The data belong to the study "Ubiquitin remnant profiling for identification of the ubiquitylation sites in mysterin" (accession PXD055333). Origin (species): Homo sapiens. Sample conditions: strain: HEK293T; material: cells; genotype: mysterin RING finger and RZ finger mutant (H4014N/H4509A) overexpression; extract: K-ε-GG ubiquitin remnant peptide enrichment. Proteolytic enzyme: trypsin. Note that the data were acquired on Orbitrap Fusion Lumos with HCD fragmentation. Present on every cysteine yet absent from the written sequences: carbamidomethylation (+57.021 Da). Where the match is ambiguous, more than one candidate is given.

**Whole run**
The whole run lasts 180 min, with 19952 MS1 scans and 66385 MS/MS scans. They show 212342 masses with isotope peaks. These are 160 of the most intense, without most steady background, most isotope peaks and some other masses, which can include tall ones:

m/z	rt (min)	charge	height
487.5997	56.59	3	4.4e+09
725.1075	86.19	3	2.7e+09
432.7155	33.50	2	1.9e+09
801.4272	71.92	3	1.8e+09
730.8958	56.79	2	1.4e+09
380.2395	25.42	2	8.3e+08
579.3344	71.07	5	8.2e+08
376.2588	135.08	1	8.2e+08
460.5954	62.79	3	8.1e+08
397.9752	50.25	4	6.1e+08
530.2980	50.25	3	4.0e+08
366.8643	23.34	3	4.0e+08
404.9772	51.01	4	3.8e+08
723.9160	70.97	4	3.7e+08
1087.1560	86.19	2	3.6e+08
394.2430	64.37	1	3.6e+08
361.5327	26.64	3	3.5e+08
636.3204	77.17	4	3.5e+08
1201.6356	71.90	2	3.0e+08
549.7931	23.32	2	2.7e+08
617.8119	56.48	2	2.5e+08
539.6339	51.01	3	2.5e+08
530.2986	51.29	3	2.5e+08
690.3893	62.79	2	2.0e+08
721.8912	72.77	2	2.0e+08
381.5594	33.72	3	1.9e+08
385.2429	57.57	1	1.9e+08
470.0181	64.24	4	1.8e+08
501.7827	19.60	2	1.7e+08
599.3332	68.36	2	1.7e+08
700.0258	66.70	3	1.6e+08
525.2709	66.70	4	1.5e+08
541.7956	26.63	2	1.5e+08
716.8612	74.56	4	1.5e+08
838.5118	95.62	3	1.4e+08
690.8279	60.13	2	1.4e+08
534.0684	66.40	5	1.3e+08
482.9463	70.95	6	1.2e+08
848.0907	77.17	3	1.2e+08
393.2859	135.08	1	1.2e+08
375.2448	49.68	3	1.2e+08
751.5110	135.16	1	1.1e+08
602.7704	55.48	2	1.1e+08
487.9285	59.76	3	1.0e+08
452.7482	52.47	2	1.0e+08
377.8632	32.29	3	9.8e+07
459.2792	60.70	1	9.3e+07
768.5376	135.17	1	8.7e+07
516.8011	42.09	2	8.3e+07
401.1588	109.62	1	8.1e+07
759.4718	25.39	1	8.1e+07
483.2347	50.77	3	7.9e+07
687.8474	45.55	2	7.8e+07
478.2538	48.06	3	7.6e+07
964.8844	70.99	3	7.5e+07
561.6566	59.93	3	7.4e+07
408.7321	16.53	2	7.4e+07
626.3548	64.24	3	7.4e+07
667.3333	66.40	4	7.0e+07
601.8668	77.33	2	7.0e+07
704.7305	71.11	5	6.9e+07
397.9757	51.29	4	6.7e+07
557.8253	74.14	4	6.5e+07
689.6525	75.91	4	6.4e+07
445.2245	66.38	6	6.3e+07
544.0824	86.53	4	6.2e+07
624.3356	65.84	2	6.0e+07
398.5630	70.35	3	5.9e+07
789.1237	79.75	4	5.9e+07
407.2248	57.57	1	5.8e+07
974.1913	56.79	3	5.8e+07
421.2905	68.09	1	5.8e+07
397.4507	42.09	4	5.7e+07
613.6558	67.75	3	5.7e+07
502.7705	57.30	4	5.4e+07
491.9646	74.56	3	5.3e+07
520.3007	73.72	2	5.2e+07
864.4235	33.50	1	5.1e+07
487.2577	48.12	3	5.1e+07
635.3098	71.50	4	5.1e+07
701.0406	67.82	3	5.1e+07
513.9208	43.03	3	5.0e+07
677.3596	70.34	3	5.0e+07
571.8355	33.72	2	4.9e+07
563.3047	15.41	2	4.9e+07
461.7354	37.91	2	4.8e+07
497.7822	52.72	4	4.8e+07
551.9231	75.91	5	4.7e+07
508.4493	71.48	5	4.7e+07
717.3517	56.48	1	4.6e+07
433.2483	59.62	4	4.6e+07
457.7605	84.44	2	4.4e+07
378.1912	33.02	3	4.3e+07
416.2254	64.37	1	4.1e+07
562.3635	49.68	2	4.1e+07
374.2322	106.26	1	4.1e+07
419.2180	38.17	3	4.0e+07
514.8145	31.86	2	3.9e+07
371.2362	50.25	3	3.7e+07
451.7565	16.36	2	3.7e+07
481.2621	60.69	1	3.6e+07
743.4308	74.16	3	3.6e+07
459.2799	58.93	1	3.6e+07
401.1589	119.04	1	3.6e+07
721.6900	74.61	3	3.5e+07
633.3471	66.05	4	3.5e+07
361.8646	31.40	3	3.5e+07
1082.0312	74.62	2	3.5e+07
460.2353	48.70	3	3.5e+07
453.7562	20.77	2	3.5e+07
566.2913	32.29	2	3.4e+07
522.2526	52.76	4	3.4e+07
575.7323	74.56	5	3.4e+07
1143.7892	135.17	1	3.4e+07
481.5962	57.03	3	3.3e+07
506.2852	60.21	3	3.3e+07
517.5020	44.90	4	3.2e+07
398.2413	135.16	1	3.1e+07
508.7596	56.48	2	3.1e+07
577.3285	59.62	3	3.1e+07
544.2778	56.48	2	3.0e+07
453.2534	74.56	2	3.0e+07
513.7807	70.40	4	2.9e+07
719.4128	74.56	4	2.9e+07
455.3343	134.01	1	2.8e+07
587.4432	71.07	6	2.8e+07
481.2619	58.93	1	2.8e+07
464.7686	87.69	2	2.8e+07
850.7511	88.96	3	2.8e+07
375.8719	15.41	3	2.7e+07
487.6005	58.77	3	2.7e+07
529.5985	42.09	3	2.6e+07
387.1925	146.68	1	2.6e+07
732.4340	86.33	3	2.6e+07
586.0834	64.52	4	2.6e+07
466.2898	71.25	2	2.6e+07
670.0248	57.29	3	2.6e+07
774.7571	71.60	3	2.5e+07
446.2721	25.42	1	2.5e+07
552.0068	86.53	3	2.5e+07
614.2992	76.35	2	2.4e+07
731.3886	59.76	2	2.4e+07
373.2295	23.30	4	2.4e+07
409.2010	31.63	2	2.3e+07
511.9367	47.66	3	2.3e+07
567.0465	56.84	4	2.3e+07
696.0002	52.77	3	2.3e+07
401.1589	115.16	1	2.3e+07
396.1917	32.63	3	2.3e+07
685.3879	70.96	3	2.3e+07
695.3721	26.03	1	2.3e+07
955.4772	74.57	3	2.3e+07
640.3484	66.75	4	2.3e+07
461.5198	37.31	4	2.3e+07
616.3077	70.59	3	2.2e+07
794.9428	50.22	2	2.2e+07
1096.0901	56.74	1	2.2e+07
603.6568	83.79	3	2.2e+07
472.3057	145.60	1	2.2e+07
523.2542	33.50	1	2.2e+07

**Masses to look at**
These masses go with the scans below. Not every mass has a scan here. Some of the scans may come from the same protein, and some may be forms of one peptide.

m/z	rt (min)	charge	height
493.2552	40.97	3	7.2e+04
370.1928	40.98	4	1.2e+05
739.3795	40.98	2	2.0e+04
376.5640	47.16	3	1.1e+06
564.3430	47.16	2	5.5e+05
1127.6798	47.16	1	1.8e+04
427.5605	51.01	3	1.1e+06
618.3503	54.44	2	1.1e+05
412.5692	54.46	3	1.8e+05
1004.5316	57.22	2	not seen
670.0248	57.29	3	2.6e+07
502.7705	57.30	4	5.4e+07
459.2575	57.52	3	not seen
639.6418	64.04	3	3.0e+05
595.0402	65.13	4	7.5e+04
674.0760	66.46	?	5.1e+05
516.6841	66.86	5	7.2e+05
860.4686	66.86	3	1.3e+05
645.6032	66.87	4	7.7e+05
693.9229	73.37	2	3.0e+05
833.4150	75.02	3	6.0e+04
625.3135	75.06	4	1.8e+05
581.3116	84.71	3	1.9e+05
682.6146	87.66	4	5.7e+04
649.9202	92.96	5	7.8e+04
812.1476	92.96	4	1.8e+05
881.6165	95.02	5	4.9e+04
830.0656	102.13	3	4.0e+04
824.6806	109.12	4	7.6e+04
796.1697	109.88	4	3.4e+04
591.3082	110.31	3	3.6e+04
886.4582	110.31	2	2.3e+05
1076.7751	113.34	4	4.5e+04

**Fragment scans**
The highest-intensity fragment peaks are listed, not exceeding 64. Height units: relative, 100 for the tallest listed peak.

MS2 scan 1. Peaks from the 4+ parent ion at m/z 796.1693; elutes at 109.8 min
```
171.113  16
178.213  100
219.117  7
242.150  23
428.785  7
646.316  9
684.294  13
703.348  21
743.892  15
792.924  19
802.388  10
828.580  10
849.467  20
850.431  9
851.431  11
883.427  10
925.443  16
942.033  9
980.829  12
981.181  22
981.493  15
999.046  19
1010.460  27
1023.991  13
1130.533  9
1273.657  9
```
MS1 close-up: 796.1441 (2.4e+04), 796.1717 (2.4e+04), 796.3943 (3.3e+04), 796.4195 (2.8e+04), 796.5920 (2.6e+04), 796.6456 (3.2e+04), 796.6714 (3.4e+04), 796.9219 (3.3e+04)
Proposed sequence: IQPGSQQADFLDALIVSMDVIQHETIGKK 0.60
Explained peaks: 242.150 b2 | 849.467 y15^2+ | 999.046 y18^2+ | 792.924 y14^2+ | 925.443 b9 | 980.829 y27^3+

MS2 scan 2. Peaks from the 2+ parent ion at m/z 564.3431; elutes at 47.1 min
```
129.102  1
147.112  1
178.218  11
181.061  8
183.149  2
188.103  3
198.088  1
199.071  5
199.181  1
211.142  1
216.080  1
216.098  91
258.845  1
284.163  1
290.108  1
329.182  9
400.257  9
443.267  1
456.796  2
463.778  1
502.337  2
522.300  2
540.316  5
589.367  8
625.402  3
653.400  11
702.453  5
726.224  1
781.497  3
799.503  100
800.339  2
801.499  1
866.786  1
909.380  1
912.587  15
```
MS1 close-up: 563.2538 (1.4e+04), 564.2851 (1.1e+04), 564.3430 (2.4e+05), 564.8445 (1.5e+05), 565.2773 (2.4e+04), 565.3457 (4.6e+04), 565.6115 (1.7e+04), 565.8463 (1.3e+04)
Proposed sequence: SQIPLSK[GG]IK 0.99
Explained peaks: 799.503 y6 | 216.098 b2 | 912.587 y7 | 653.400 int PLSK[GG]I | 400.257 y6^2+ | 329.182 b3 | 589.367 y4 | 199.071 b2-17 | 540.316 int PLSK[GG] | 702.453 y5 | 188.103 a2 | 781.497 y6-18 | 502.337 y3 | 183.149 int IP-28 | 456.796 y7^2+ | 198.088 b2-18 | 129.102 y1-18 | 211.142 int IP | 147.112 y1

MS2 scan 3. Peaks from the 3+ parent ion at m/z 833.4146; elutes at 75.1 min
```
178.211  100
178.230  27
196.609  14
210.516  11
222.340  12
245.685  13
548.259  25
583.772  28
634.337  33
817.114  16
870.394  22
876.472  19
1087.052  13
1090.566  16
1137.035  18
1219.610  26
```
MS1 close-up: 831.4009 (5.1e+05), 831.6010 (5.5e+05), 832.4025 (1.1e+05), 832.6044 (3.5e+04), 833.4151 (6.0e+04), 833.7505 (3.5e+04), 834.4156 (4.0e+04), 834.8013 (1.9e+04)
Proposed sequence: SCFGHPLAPQALEDVK[GG]TVVCR 0.90
Explained peaks: 634.337 y5 | 583.772 b11^2+ | 1219.610 y9 | 548.259 b10^2+ | 870.394 b8 | 876.472 y6 | 1090.566 y8

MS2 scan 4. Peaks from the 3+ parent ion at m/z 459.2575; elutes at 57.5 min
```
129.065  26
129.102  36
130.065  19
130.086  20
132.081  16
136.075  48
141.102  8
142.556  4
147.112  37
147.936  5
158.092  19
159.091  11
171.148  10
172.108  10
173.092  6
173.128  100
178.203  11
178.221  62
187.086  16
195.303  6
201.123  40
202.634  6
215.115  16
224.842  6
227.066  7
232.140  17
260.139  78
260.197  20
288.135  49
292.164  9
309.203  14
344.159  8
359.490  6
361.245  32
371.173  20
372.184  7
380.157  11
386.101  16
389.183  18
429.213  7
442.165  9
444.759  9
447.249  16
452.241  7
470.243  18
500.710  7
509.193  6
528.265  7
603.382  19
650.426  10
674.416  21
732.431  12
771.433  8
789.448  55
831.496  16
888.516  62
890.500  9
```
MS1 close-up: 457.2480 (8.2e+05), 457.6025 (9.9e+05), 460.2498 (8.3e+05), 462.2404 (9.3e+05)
Proposed sequence: TWTVVDAK[GG]TLK 0.99
Explained peaks: 173.128 int TV-28 | 260.139 a2 | 888.516 y7 | 789.448 y6 | 288.135 b2 | 201.123 int TV | 147.112 y1 | 129.102 y1-18 | 361.245 y3 | 674.416 y5 | 371.173 b3-18 | 260.197 y2 | 130.086 y1-17 | 603.382 y4 | 470.243 b4-18 | 389.183 b3 | 159.091 W immonium | 444.759 y7^2+ | 771.433 y6-18 | 429.213 int DAK[GG]

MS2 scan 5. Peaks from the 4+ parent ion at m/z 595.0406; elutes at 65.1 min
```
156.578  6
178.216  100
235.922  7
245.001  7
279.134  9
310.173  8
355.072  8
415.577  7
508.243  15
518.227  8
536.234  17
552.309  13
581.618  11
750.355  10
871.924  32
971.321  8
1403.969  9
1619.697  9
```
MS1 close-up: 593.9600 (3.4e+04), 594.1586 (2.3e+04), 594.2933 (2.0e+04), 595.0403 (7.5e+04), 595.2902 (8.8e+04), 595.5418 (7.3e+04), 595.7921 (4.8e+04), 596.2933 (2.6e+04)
Proposed sequence: YGSDIVPFSKVDEEQMK[GG]YK 0.55 or YGSDIVPFSK[GG]VDEEQMKYK 0.05
Explained peaks, taking the likeliest candidate: 871.924 y13^2+ | 536.234 b5 | 508.243 a5 | 552.309 y3 | 581.618 y13^3+ | 518.227 b5-18 | 310.173 y2

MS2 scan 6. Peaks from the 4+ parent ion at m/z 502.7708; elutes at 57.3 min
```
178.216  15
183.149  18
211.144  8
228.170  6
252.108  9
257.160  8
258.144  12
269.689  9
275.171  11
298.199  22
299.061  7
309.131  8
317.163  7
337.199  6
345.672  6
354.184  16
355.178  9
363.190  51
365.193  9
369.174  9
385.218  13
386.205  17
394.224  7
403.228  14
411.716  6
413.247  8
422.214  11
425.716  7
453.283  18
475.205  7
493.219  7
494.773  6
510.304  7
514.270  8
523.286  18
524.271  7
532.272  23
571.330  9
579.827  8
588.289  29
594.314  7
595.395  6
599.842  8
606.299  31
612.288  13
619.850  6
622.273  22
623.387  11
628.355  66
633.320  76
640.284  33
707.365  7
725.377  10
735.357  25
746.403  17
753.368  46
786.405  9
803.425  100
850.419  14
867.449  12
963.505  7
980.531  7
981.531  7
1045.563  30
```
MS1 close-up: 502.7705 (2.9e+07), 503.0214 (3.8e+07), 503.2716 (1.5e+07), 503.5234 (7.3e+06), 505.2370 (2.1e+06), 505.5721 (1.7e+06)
Proposed sequence: LGGHGPSFPLK[GG]GITEQQK 0.99
Explained peaks: 803.425 y7 | 633.320 y5 | 628.355 y10^2+ | 753.368 b8 | 606.299 b7 | 1045.563 y8 | 588.289 b7-18 | 735.357 b8-18 | 532.272 y4 | 453.283 int PLK[GG] | 183.149 int PL-28 | 523.286 y8^2+ | 386.205 y3-17 | 746.403 y6 | 850.419 b9 | 403.228 y3 | 385.218 y3-18 | 258.144 y2-17 | 867.449 b16^2+ | 623.387 int PLK[GG]GI | 422.214 b5 | 275.171 y2 | 725.377 a8 | 365.193 b4 | 786.405 y7-17 | 252.108 int GGH | 309.131 int GGHG | 579.827 y9^2+ | 211.144 int PL | 257.160 y2-18 | 963.505 b10 | 425.716 b9^2+ | 510.304 int PLK[GG]G | 317.163 y5^2+ | 594.314 y15^3+ | 337.199 a4

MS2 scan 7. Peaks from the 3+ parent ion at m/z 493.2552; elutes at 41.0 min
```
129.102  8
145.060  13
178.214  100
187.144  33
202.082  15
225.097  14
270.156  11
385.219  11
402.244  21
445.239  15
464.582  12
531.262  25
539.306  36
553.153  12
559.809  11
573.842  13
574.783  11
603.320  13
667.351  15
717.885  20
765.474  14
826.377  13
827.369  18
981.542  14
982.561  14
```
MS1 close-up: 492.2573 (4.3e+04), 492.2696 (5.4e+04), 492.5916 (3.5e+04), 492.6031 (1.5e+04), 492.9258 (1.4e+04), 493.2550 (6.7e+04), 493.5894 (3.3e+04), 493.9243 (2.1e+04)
Proposed sequence: SGGASHSELIHNLR 0.99
Explained peaks: 539.306 y4 | 402.244 y3 | 445.239 y12^3+ | 202.082 b3 | 667.351 y12^2+ | 765.474 y6 | 981.542 y8 | 603.320 y10^2+ | 826.377 b9 | 145.060 b2 | 385.219 y3-17 | 270.156 y4^2+ | 559.809 y9^2+

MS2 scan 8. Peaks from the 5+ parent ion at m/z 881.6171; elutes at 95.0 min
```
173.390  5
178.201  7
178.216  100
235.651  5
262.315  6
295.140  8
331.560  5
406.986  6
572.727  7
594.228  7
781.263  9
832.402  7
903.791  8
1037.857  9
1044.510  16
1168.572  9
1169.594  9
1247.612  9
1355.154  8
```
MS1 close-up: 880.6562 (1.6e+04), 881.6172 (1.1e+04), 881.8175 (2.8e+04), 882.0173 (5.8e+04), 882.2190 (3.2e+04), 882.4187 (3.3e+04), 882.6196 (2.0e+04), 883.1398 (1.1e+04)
Proposed sequence: CNPYMDSPQSIGFQATISAPHM[Oxidation]HAYALELLFDQLHEGAK 0.60
Explained peaks: 1044.510 y9 | 1037.857 y28^3+ | 781.263 b6 | 1247.612 y22^2+ | 1168.572 y20^2+

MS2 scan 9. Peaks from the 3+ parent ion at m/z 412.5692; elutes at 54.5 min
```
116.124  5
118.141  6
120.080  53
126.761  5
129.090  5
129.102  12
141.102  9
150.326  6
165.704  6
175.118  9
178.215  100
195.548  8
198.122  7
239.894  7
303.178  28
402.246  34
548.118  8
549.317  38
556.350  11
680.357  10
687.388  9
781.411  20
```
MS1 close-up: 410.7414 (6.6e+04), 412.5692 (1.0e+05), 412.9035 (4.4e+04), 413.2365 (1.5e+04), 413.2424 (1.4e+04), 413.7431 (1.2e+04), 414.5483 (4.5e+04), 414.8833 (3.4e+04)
Proposed sequence: K[GG]VITMFVQR 0.99
Explained peaks: 120.080 F immonium | 549.317 y4 | 402.246 y3 | 303.178 y2 | 781.411 y6 | 556.350 b4 | 680.357 y5 | 687.388 b5 | 175.118 y1

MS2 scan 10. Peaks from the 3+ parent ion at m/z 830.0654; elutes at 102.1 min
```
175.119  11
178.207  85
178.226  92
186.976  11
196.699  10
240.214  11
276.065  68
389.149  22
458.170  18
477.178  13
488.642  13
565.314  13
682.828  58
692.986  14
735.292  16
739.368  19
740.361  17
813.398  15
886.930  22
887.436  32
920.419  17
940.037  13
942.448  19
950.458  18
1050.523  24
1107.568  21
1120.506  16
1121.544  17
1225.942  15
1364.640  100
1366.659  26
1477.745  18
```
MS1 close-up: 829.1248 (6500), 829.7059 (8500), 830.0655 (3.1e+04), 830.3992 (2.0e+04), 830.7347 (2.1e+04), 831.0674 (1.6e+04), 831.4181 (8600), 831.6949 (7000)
Proposed sequence: CDISLQFFLPFSLGKEDGSGDR 0.90
Explained peaks: 1364.640 y13 | 276.065 b2 | 682.828 y13^2+ | 1050.523 y19^2+ | 389.149 b3 | 739.368 y14^2+ | 950.458 y17^2+ | 1477.745 y14 | 458.170 b4-18 | 920.419 y9 | 735.292 y7 | 1120.506 y11 | 175.119 y1

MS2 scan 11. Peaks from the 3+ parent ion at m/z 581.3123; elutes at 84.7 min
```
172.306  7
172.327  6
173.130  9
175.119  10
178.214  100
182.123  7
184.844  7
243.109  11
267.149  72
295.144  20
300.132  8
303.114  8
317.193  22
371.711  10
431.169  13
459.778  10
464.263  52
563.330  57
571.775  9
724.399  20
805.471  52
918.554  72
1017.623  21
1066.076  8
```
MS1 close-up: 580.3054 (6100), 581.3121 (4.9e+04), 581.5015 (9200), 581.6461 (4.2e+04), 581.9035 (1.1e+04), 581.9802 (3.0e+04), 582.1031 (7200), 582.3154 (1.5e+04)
Proposed sequence: FFMGNQVLK[GG]VFAAR 0.99
Explained peaks: 267.149 a2 | 918.554 y7 | 563.330 y5 | 805.471 y6 | 464.263 y4 | 317.193 y3 | 1017.623 y8 | 295.144 b2 | 724.399 y12^2+ | 431.169 int MGNQ | 243.109 int NQ | 459.778 y7^2+ | 175.119 y1 | 300.132 int GNQ | 303.114 int MGN

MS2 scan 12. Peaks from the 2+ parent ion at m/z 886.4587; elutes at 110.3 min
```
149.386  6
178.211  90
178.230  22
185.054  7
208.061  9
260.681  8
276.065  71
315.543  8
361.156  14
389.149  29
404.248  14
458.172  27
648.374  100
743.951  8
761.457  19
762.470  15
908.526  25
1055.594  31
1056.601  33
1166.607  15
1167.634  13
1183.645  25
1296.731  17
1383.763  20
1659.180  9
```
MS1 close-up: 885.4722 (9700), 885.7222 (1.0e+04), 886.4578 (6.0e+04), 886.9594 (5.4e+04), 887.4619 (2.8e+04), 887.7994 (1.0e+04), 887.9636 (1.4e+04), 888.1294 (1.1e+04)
Compared with scan 10, the neutral mass is about 716.27 Da lighter. The peaks in common include that scan's b2 and b3. Shifted by that mass: that scan's y13 to 648.374 (y6 here), y14 to 761.457 (y7 here).
Proposed sequence: CDISLQFFLPFSLGK 0.99
Explained peaks: 648.374 y6 | 276.065 b2 | 1056.601 y9 13C | 1055.594 y9 | 389.149 b3 | 458.172 b4-18 | 1183.645 y10 | 908.526 y8 | 1383.763 y12 | 761.457 y7 | 1296.731 y11 | 1166.607 y10-17 | 404.248 y4 | 361.156 a3

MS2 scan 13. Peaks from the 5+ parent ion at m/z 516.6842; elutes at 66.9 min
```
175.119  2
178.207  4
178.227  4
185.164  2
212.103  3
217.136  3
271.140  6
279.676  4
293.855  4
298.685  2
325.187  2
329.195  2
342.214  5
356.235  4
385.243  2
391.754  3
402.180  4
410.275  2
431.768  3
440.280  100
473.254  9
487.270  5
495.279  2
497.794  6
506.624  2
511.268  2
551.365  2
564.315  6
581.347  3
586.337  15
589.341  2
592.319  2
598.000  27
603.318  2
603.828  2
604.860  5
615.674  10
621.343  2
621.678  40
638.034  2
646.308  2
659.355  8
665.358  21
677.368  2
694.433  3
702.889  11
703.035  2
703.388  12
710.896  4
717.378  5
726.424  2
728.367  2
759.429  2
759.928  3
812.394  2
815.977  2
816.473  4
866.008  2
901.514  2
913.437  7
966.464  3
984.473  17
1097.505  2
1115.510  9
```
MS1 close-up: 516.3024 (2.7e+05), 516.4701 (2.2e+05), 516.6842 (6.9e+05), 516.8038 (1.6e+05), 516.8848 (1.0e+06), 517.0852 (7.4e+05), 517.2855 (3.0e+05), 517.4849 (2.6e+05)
Proposed sequence: VK[GG]MIMATNRPDTLDPALLRPGR 0.99
Explained peaks: 440.280 y8^2+ | 621.678 y17^3+ | 598.000 y16^3+ | 665.358 y18^3+ | 586.337 b4 | 473.254 b3 | 564.315 y15^3+ | 497.794 y9^2+ | 717.378 b5 | 342.214 b2 | 604.860 y11^2+ | 487.270 int K[GG]MI | 293.855 y8^3+ | 356.235 y6^2+ | 710.896 y13^2+ | 391.754 y7^2+ | 581.347 y5-17 | 431.768 y8-17^2+ | 694.433 y6-17 | 325.187 b2-17 | 329.195 y3 | 175.119 y1 | 551.365 int PALLR

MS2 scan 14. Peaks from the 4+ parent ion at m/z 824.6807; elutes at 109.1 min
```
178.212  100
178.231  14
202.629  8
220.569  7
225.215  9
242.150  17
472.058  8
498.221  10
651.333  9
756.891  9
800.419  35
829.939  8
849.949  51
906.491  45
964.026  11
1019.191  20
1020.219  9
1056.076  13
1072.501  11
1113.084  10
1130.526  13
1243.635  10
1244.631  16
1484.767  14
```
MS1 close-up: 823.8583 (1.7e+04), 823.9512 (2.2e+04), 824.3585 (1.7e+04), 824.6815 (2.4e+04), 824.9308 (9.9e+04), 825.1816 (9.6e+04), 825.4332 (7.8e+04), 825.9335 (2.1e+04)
Proposed sequence: IQPGSQQADFLDALIVSMDVIQHETIGKK[GG] 0.45 or IQPGSQQADFLDALIVSMDVIQHETIGK[GG]K 0.45
Explained peaks, taking the likeliest candidate: 849.949 y14^2+ | 906.491 y15^2+ | 800.419 y13^2+ | 242.150 b2 | 1484.767 b14 | 1056.076 y18^2+ | 1072.501 b10 | 1243.635 y21^2+ | 756.891 y12^2+

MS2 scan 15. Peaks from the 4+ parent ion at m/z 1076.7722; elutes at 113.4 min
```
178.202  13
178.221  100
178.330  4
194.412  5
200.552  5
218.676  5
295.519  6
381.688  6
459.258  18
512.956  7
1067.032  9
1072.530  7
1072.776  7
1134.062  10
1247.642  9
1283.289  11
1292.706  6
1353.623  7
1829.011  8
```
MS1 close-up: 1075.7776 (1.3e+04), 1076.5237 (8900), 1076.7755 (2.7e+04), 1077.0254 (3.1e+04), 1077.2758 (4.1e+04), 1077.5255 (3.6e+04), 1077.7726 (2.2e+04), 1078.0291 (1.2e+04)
Proposed sequence: unassigned

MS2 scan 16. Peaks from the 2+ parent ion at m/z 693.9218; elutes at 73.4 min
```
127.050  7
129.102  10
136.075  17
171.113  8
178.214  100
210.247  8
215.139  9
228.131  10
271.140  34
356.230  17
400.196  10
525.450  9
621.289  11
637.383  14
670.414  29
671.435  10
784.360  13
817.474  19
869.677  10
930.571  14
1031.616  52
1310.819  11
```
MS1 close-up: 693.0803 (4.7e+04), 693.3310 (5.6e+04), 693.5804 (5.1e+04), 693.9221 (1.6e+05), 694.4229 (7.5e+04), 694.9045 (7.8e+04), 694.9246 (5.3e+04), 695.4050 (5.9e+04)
Proposed sequence: IK[GG]TLFPLIEAK 0.99
Explained peaks: 1031.616 y9 | 670.414 y6 | 817.474 y7 | 356.230 b2 | 930.571 y8 | 637.383 y10^2+ | 129.102 y1-18

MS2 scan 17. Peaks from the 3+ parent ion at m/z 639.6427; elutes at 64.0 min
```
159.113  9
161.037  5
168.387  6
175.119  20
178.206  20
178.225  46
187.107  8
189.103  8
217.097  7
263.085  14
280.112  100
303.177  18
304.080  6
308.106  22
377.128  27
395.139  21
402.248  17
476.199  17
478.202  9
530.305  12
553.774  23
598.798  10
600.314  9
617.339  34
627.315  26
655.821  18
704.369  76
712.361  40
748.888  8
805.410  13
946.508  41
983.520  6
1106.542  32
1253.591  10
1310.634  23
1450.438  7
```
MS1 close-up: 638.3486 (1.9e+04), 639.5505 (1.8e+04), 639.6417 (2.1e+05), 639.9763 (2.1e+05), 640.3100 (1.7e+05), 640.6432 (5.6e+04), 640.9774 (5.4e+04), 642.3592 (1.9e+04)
Proposed sequence: CFSVLGFCK[GG]SSQVQR 0.99
Explained peaks: 280.112 a2 | 704.369 y6 | 946.508 y7 | 712.361 y11^2+ | 617.339 y5 | 1106.542 y8 | 377.128 b3-18 | 627.315 y9^2+ | 553.774 y8^2+ | 1310.634 y10 | 308.106 b2 | 395.139 b3 | 175.119 y1 | 303.177 y2 | 655.821 y10^2+ | 476.199 b4-18 | 402.248 y3 | 805.410 y13^2+ | 530.305 y4 | 1253.591 y9 | 159.113 int SV-28 | 600.314 y5-17 | 187.107 int SV

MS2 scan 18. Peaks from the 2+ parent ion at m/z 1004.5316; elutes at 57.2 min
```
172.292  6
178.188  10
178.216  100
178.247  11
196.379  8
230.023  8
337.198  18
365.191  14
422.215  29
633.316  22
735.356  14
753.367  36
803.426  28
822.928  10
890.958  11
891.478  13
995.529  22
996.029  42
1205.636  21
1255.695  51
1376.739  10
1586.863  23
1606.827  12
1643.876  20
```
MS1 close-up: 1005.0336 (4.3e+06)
The same neutral mass as scan 6, at another charge and at about the same time. Recurring here: scan 6's b4, b5, b8, y5 and y7.
Proposed sequence: LGGHGPSFPLK[GG]GITEQQK 0.90
Explained peaks: 1255.695 y10 | 996.029 precursor-17^2+ | 753.367 b8 | 422.215 b5 | 803.426 y7 | 1586.863 y13 | 995.529 precursor-18^2+ | 633.316 y5 | 1205.636 b11 | 1643.876 y14 | 337.198 a4 | 365.191 b4 | 735.356 b8-18 | 890.958 y15^2+

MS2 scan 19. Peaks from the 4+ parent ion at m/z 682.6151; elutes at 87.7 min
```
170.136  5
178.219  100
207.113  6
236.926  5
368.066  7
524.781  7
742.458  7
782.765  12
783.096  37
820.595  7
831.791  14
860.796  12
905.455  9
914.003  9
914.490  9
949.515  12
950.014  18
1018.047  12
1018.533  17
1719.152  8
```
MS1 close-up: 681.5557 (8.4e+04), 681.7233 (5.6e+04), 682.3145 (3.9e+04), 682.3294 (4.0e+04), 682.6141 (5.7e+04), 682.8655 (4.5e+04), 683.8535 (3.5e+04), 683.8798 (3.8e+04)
Proposed sequence: FSFPTIHAIWSRPESTQVQNILR 0.90
Explained peaks: 950.014 y16^2+ 13C | 831.791 y21^3+ | 949.515 y16^2+ | 782.765 y20^3+ | 1018.047 y17^2+ | 860.796 y22^3+ | 914.003 y15^2+ | 742.458 y6 | 207.113 a2

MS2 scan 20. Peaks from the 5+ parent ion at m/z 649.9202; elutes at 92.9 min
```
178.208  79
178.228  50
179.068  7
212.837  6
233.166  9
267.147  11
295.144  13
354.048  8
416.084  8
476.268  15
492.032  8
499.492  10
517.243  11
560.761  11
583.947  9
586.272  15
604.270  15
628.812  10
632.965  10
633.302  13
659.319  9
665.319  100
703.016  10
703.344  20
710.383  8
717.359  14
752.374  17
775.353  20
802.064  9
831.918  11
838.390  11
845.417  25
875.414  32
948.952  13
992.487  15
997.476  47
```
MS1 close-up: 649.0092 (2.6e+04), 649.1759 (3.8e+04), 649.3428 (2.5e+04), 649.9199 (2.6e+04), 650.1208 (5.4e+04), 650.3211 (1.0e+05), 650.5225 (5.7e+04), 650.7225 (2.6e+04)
Proposed sequence: KCDISLQFFLPFSLGKEDGSGDRGDGPFR 0.90
Explained peaks: 665.319 y19^3+ | 997.476 y19^2+ | 875.414 y17^2+ | 845.417 b7 | 775.353 y15^2+ | 703.344 y20^3+ 13C | 604.270 b5 | 586.272 b5-18 | 992.487 b8 | 476.268 y4 | 717.359 b6 | 295.144 int FF | 633.302 y18^3+ 13C | 948.952 y18^2+ | 560.761 y11^2+ | 267.147 int FF-28 | 517.243 b4 | 703.016 y20^3+ | 632.965 y18^3+ | 583.947 y17^3+

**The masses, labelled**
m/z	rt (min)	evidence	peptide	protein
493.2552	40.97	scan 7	SGGASHSELIHNLR	PCMT1
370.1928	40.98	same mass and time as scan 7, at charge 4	SGGASHSELIHNLR	PCMT1
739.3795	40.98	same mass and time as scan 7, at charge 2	SGGASHSELIHNLR	PCMT1
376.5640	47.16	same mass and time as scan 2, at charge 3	SQIPLSK[GG]IK	XRCC5
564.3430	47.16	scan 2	SQIPLSK[GG]IK	XRCC5
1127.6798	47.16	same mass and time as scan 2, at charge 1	SQIPLSK[GG]IK	XRCC5
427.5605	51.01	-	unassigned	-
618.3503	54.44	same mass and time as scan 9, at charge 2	K[GG]VITMFVQR	XRCC5
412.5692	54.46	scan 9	K[GG]VITMFVQR	XRCC5
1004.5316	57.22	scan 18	LGGHGPSFPLK[GG]GITEQQK	XRCC5
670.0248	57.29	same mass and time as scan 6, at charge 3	LGGHGPSFPLK[GG]GITEQQK	XRCC5
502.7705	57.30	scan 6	LGGHGPSFPLK[GG]GITEQQK	XRCC5
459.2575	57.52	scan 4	TWTVVDAK[GG]TLK	XRCC5
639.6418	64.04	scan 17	CFSVLGFCK[GG]SSQVQR	XRCC5
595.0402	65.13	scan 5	YGSDIVPFSKVDEEQMK[GG]YK (uncertain)	XRCC5, if the peptide is right
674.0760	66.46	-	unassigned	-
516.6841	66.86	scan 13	VK[GG]MIMATNRPDTLDPALLRPGR	PSMC6
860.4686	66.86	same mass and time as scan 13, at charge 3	VK[GG]MIMATNRPDTLDPALLRPGR	PSMC6
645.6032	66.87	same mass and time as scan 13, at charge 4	VK[GG]MIMATNRPDTLDPALLRPGR	PSMC6
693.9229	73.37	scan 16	IK[GG]TLFPLIEAK	XRCC5
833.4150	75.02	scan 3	SCFGHPLAPQALEDVK[GG]TVVCR	RHOT2
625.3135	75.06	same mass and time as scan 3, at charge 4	SCFGHPLAPQALEDVK[GG]TVVCR	RHOT2
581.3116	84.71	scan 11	FFMGNQVLK[GG]VFAAR	XRCC5
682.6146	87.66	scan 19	FSFPTIHAIWSRPESTQVQNILR	GGPS1
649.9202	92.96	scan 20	KCDISLQFFLPFSLGKEDGSGDRGDGPFR	XRCC5
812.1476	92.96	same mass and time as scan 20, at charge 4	KCDISLQFFLPFSLGKEDGSGDRGDGPFR	XRCC5
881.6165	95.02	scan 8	CNPYMDSPQSIGFQATISAPHM[Oxidation]HAYALELLFDQLHEGAK (uncertain)	PCMT1, if the peptide is right
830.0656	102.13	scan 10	CDISLQFFLPFSLGKEDGSGDR	XRCC5
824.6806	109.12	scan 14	IQPGSQQADFLDALIVSMDVIQHETIGKK[GG] (site uncertain)	XRCC5
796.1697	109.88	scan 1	IQPGSQQADFLDALIVSMDVIQHETIGKK (uncertain)	XRCC5, if the peptide is right
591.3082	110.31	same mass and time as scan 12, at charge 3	CDISLQFFLPFSLGK	XRCC5
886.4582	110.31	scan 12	CDISLQFFLPFSLGK	XRCC5
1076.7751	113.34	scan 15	unassigned	-

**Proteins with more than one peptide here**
- Scans 2, 4, 6, 9, 10, 11, 12, 14, 16, 17, 18 and 20: 11 peptides of X-ray repair cross-complementing protein 5 (XRCC5, P13010). These scans cover residues 36-44, 98-126, 156-202, 275-285, 339-353, 355-368 and 526-543 of its 732 residues. Scans 1 and 5 may belong here too.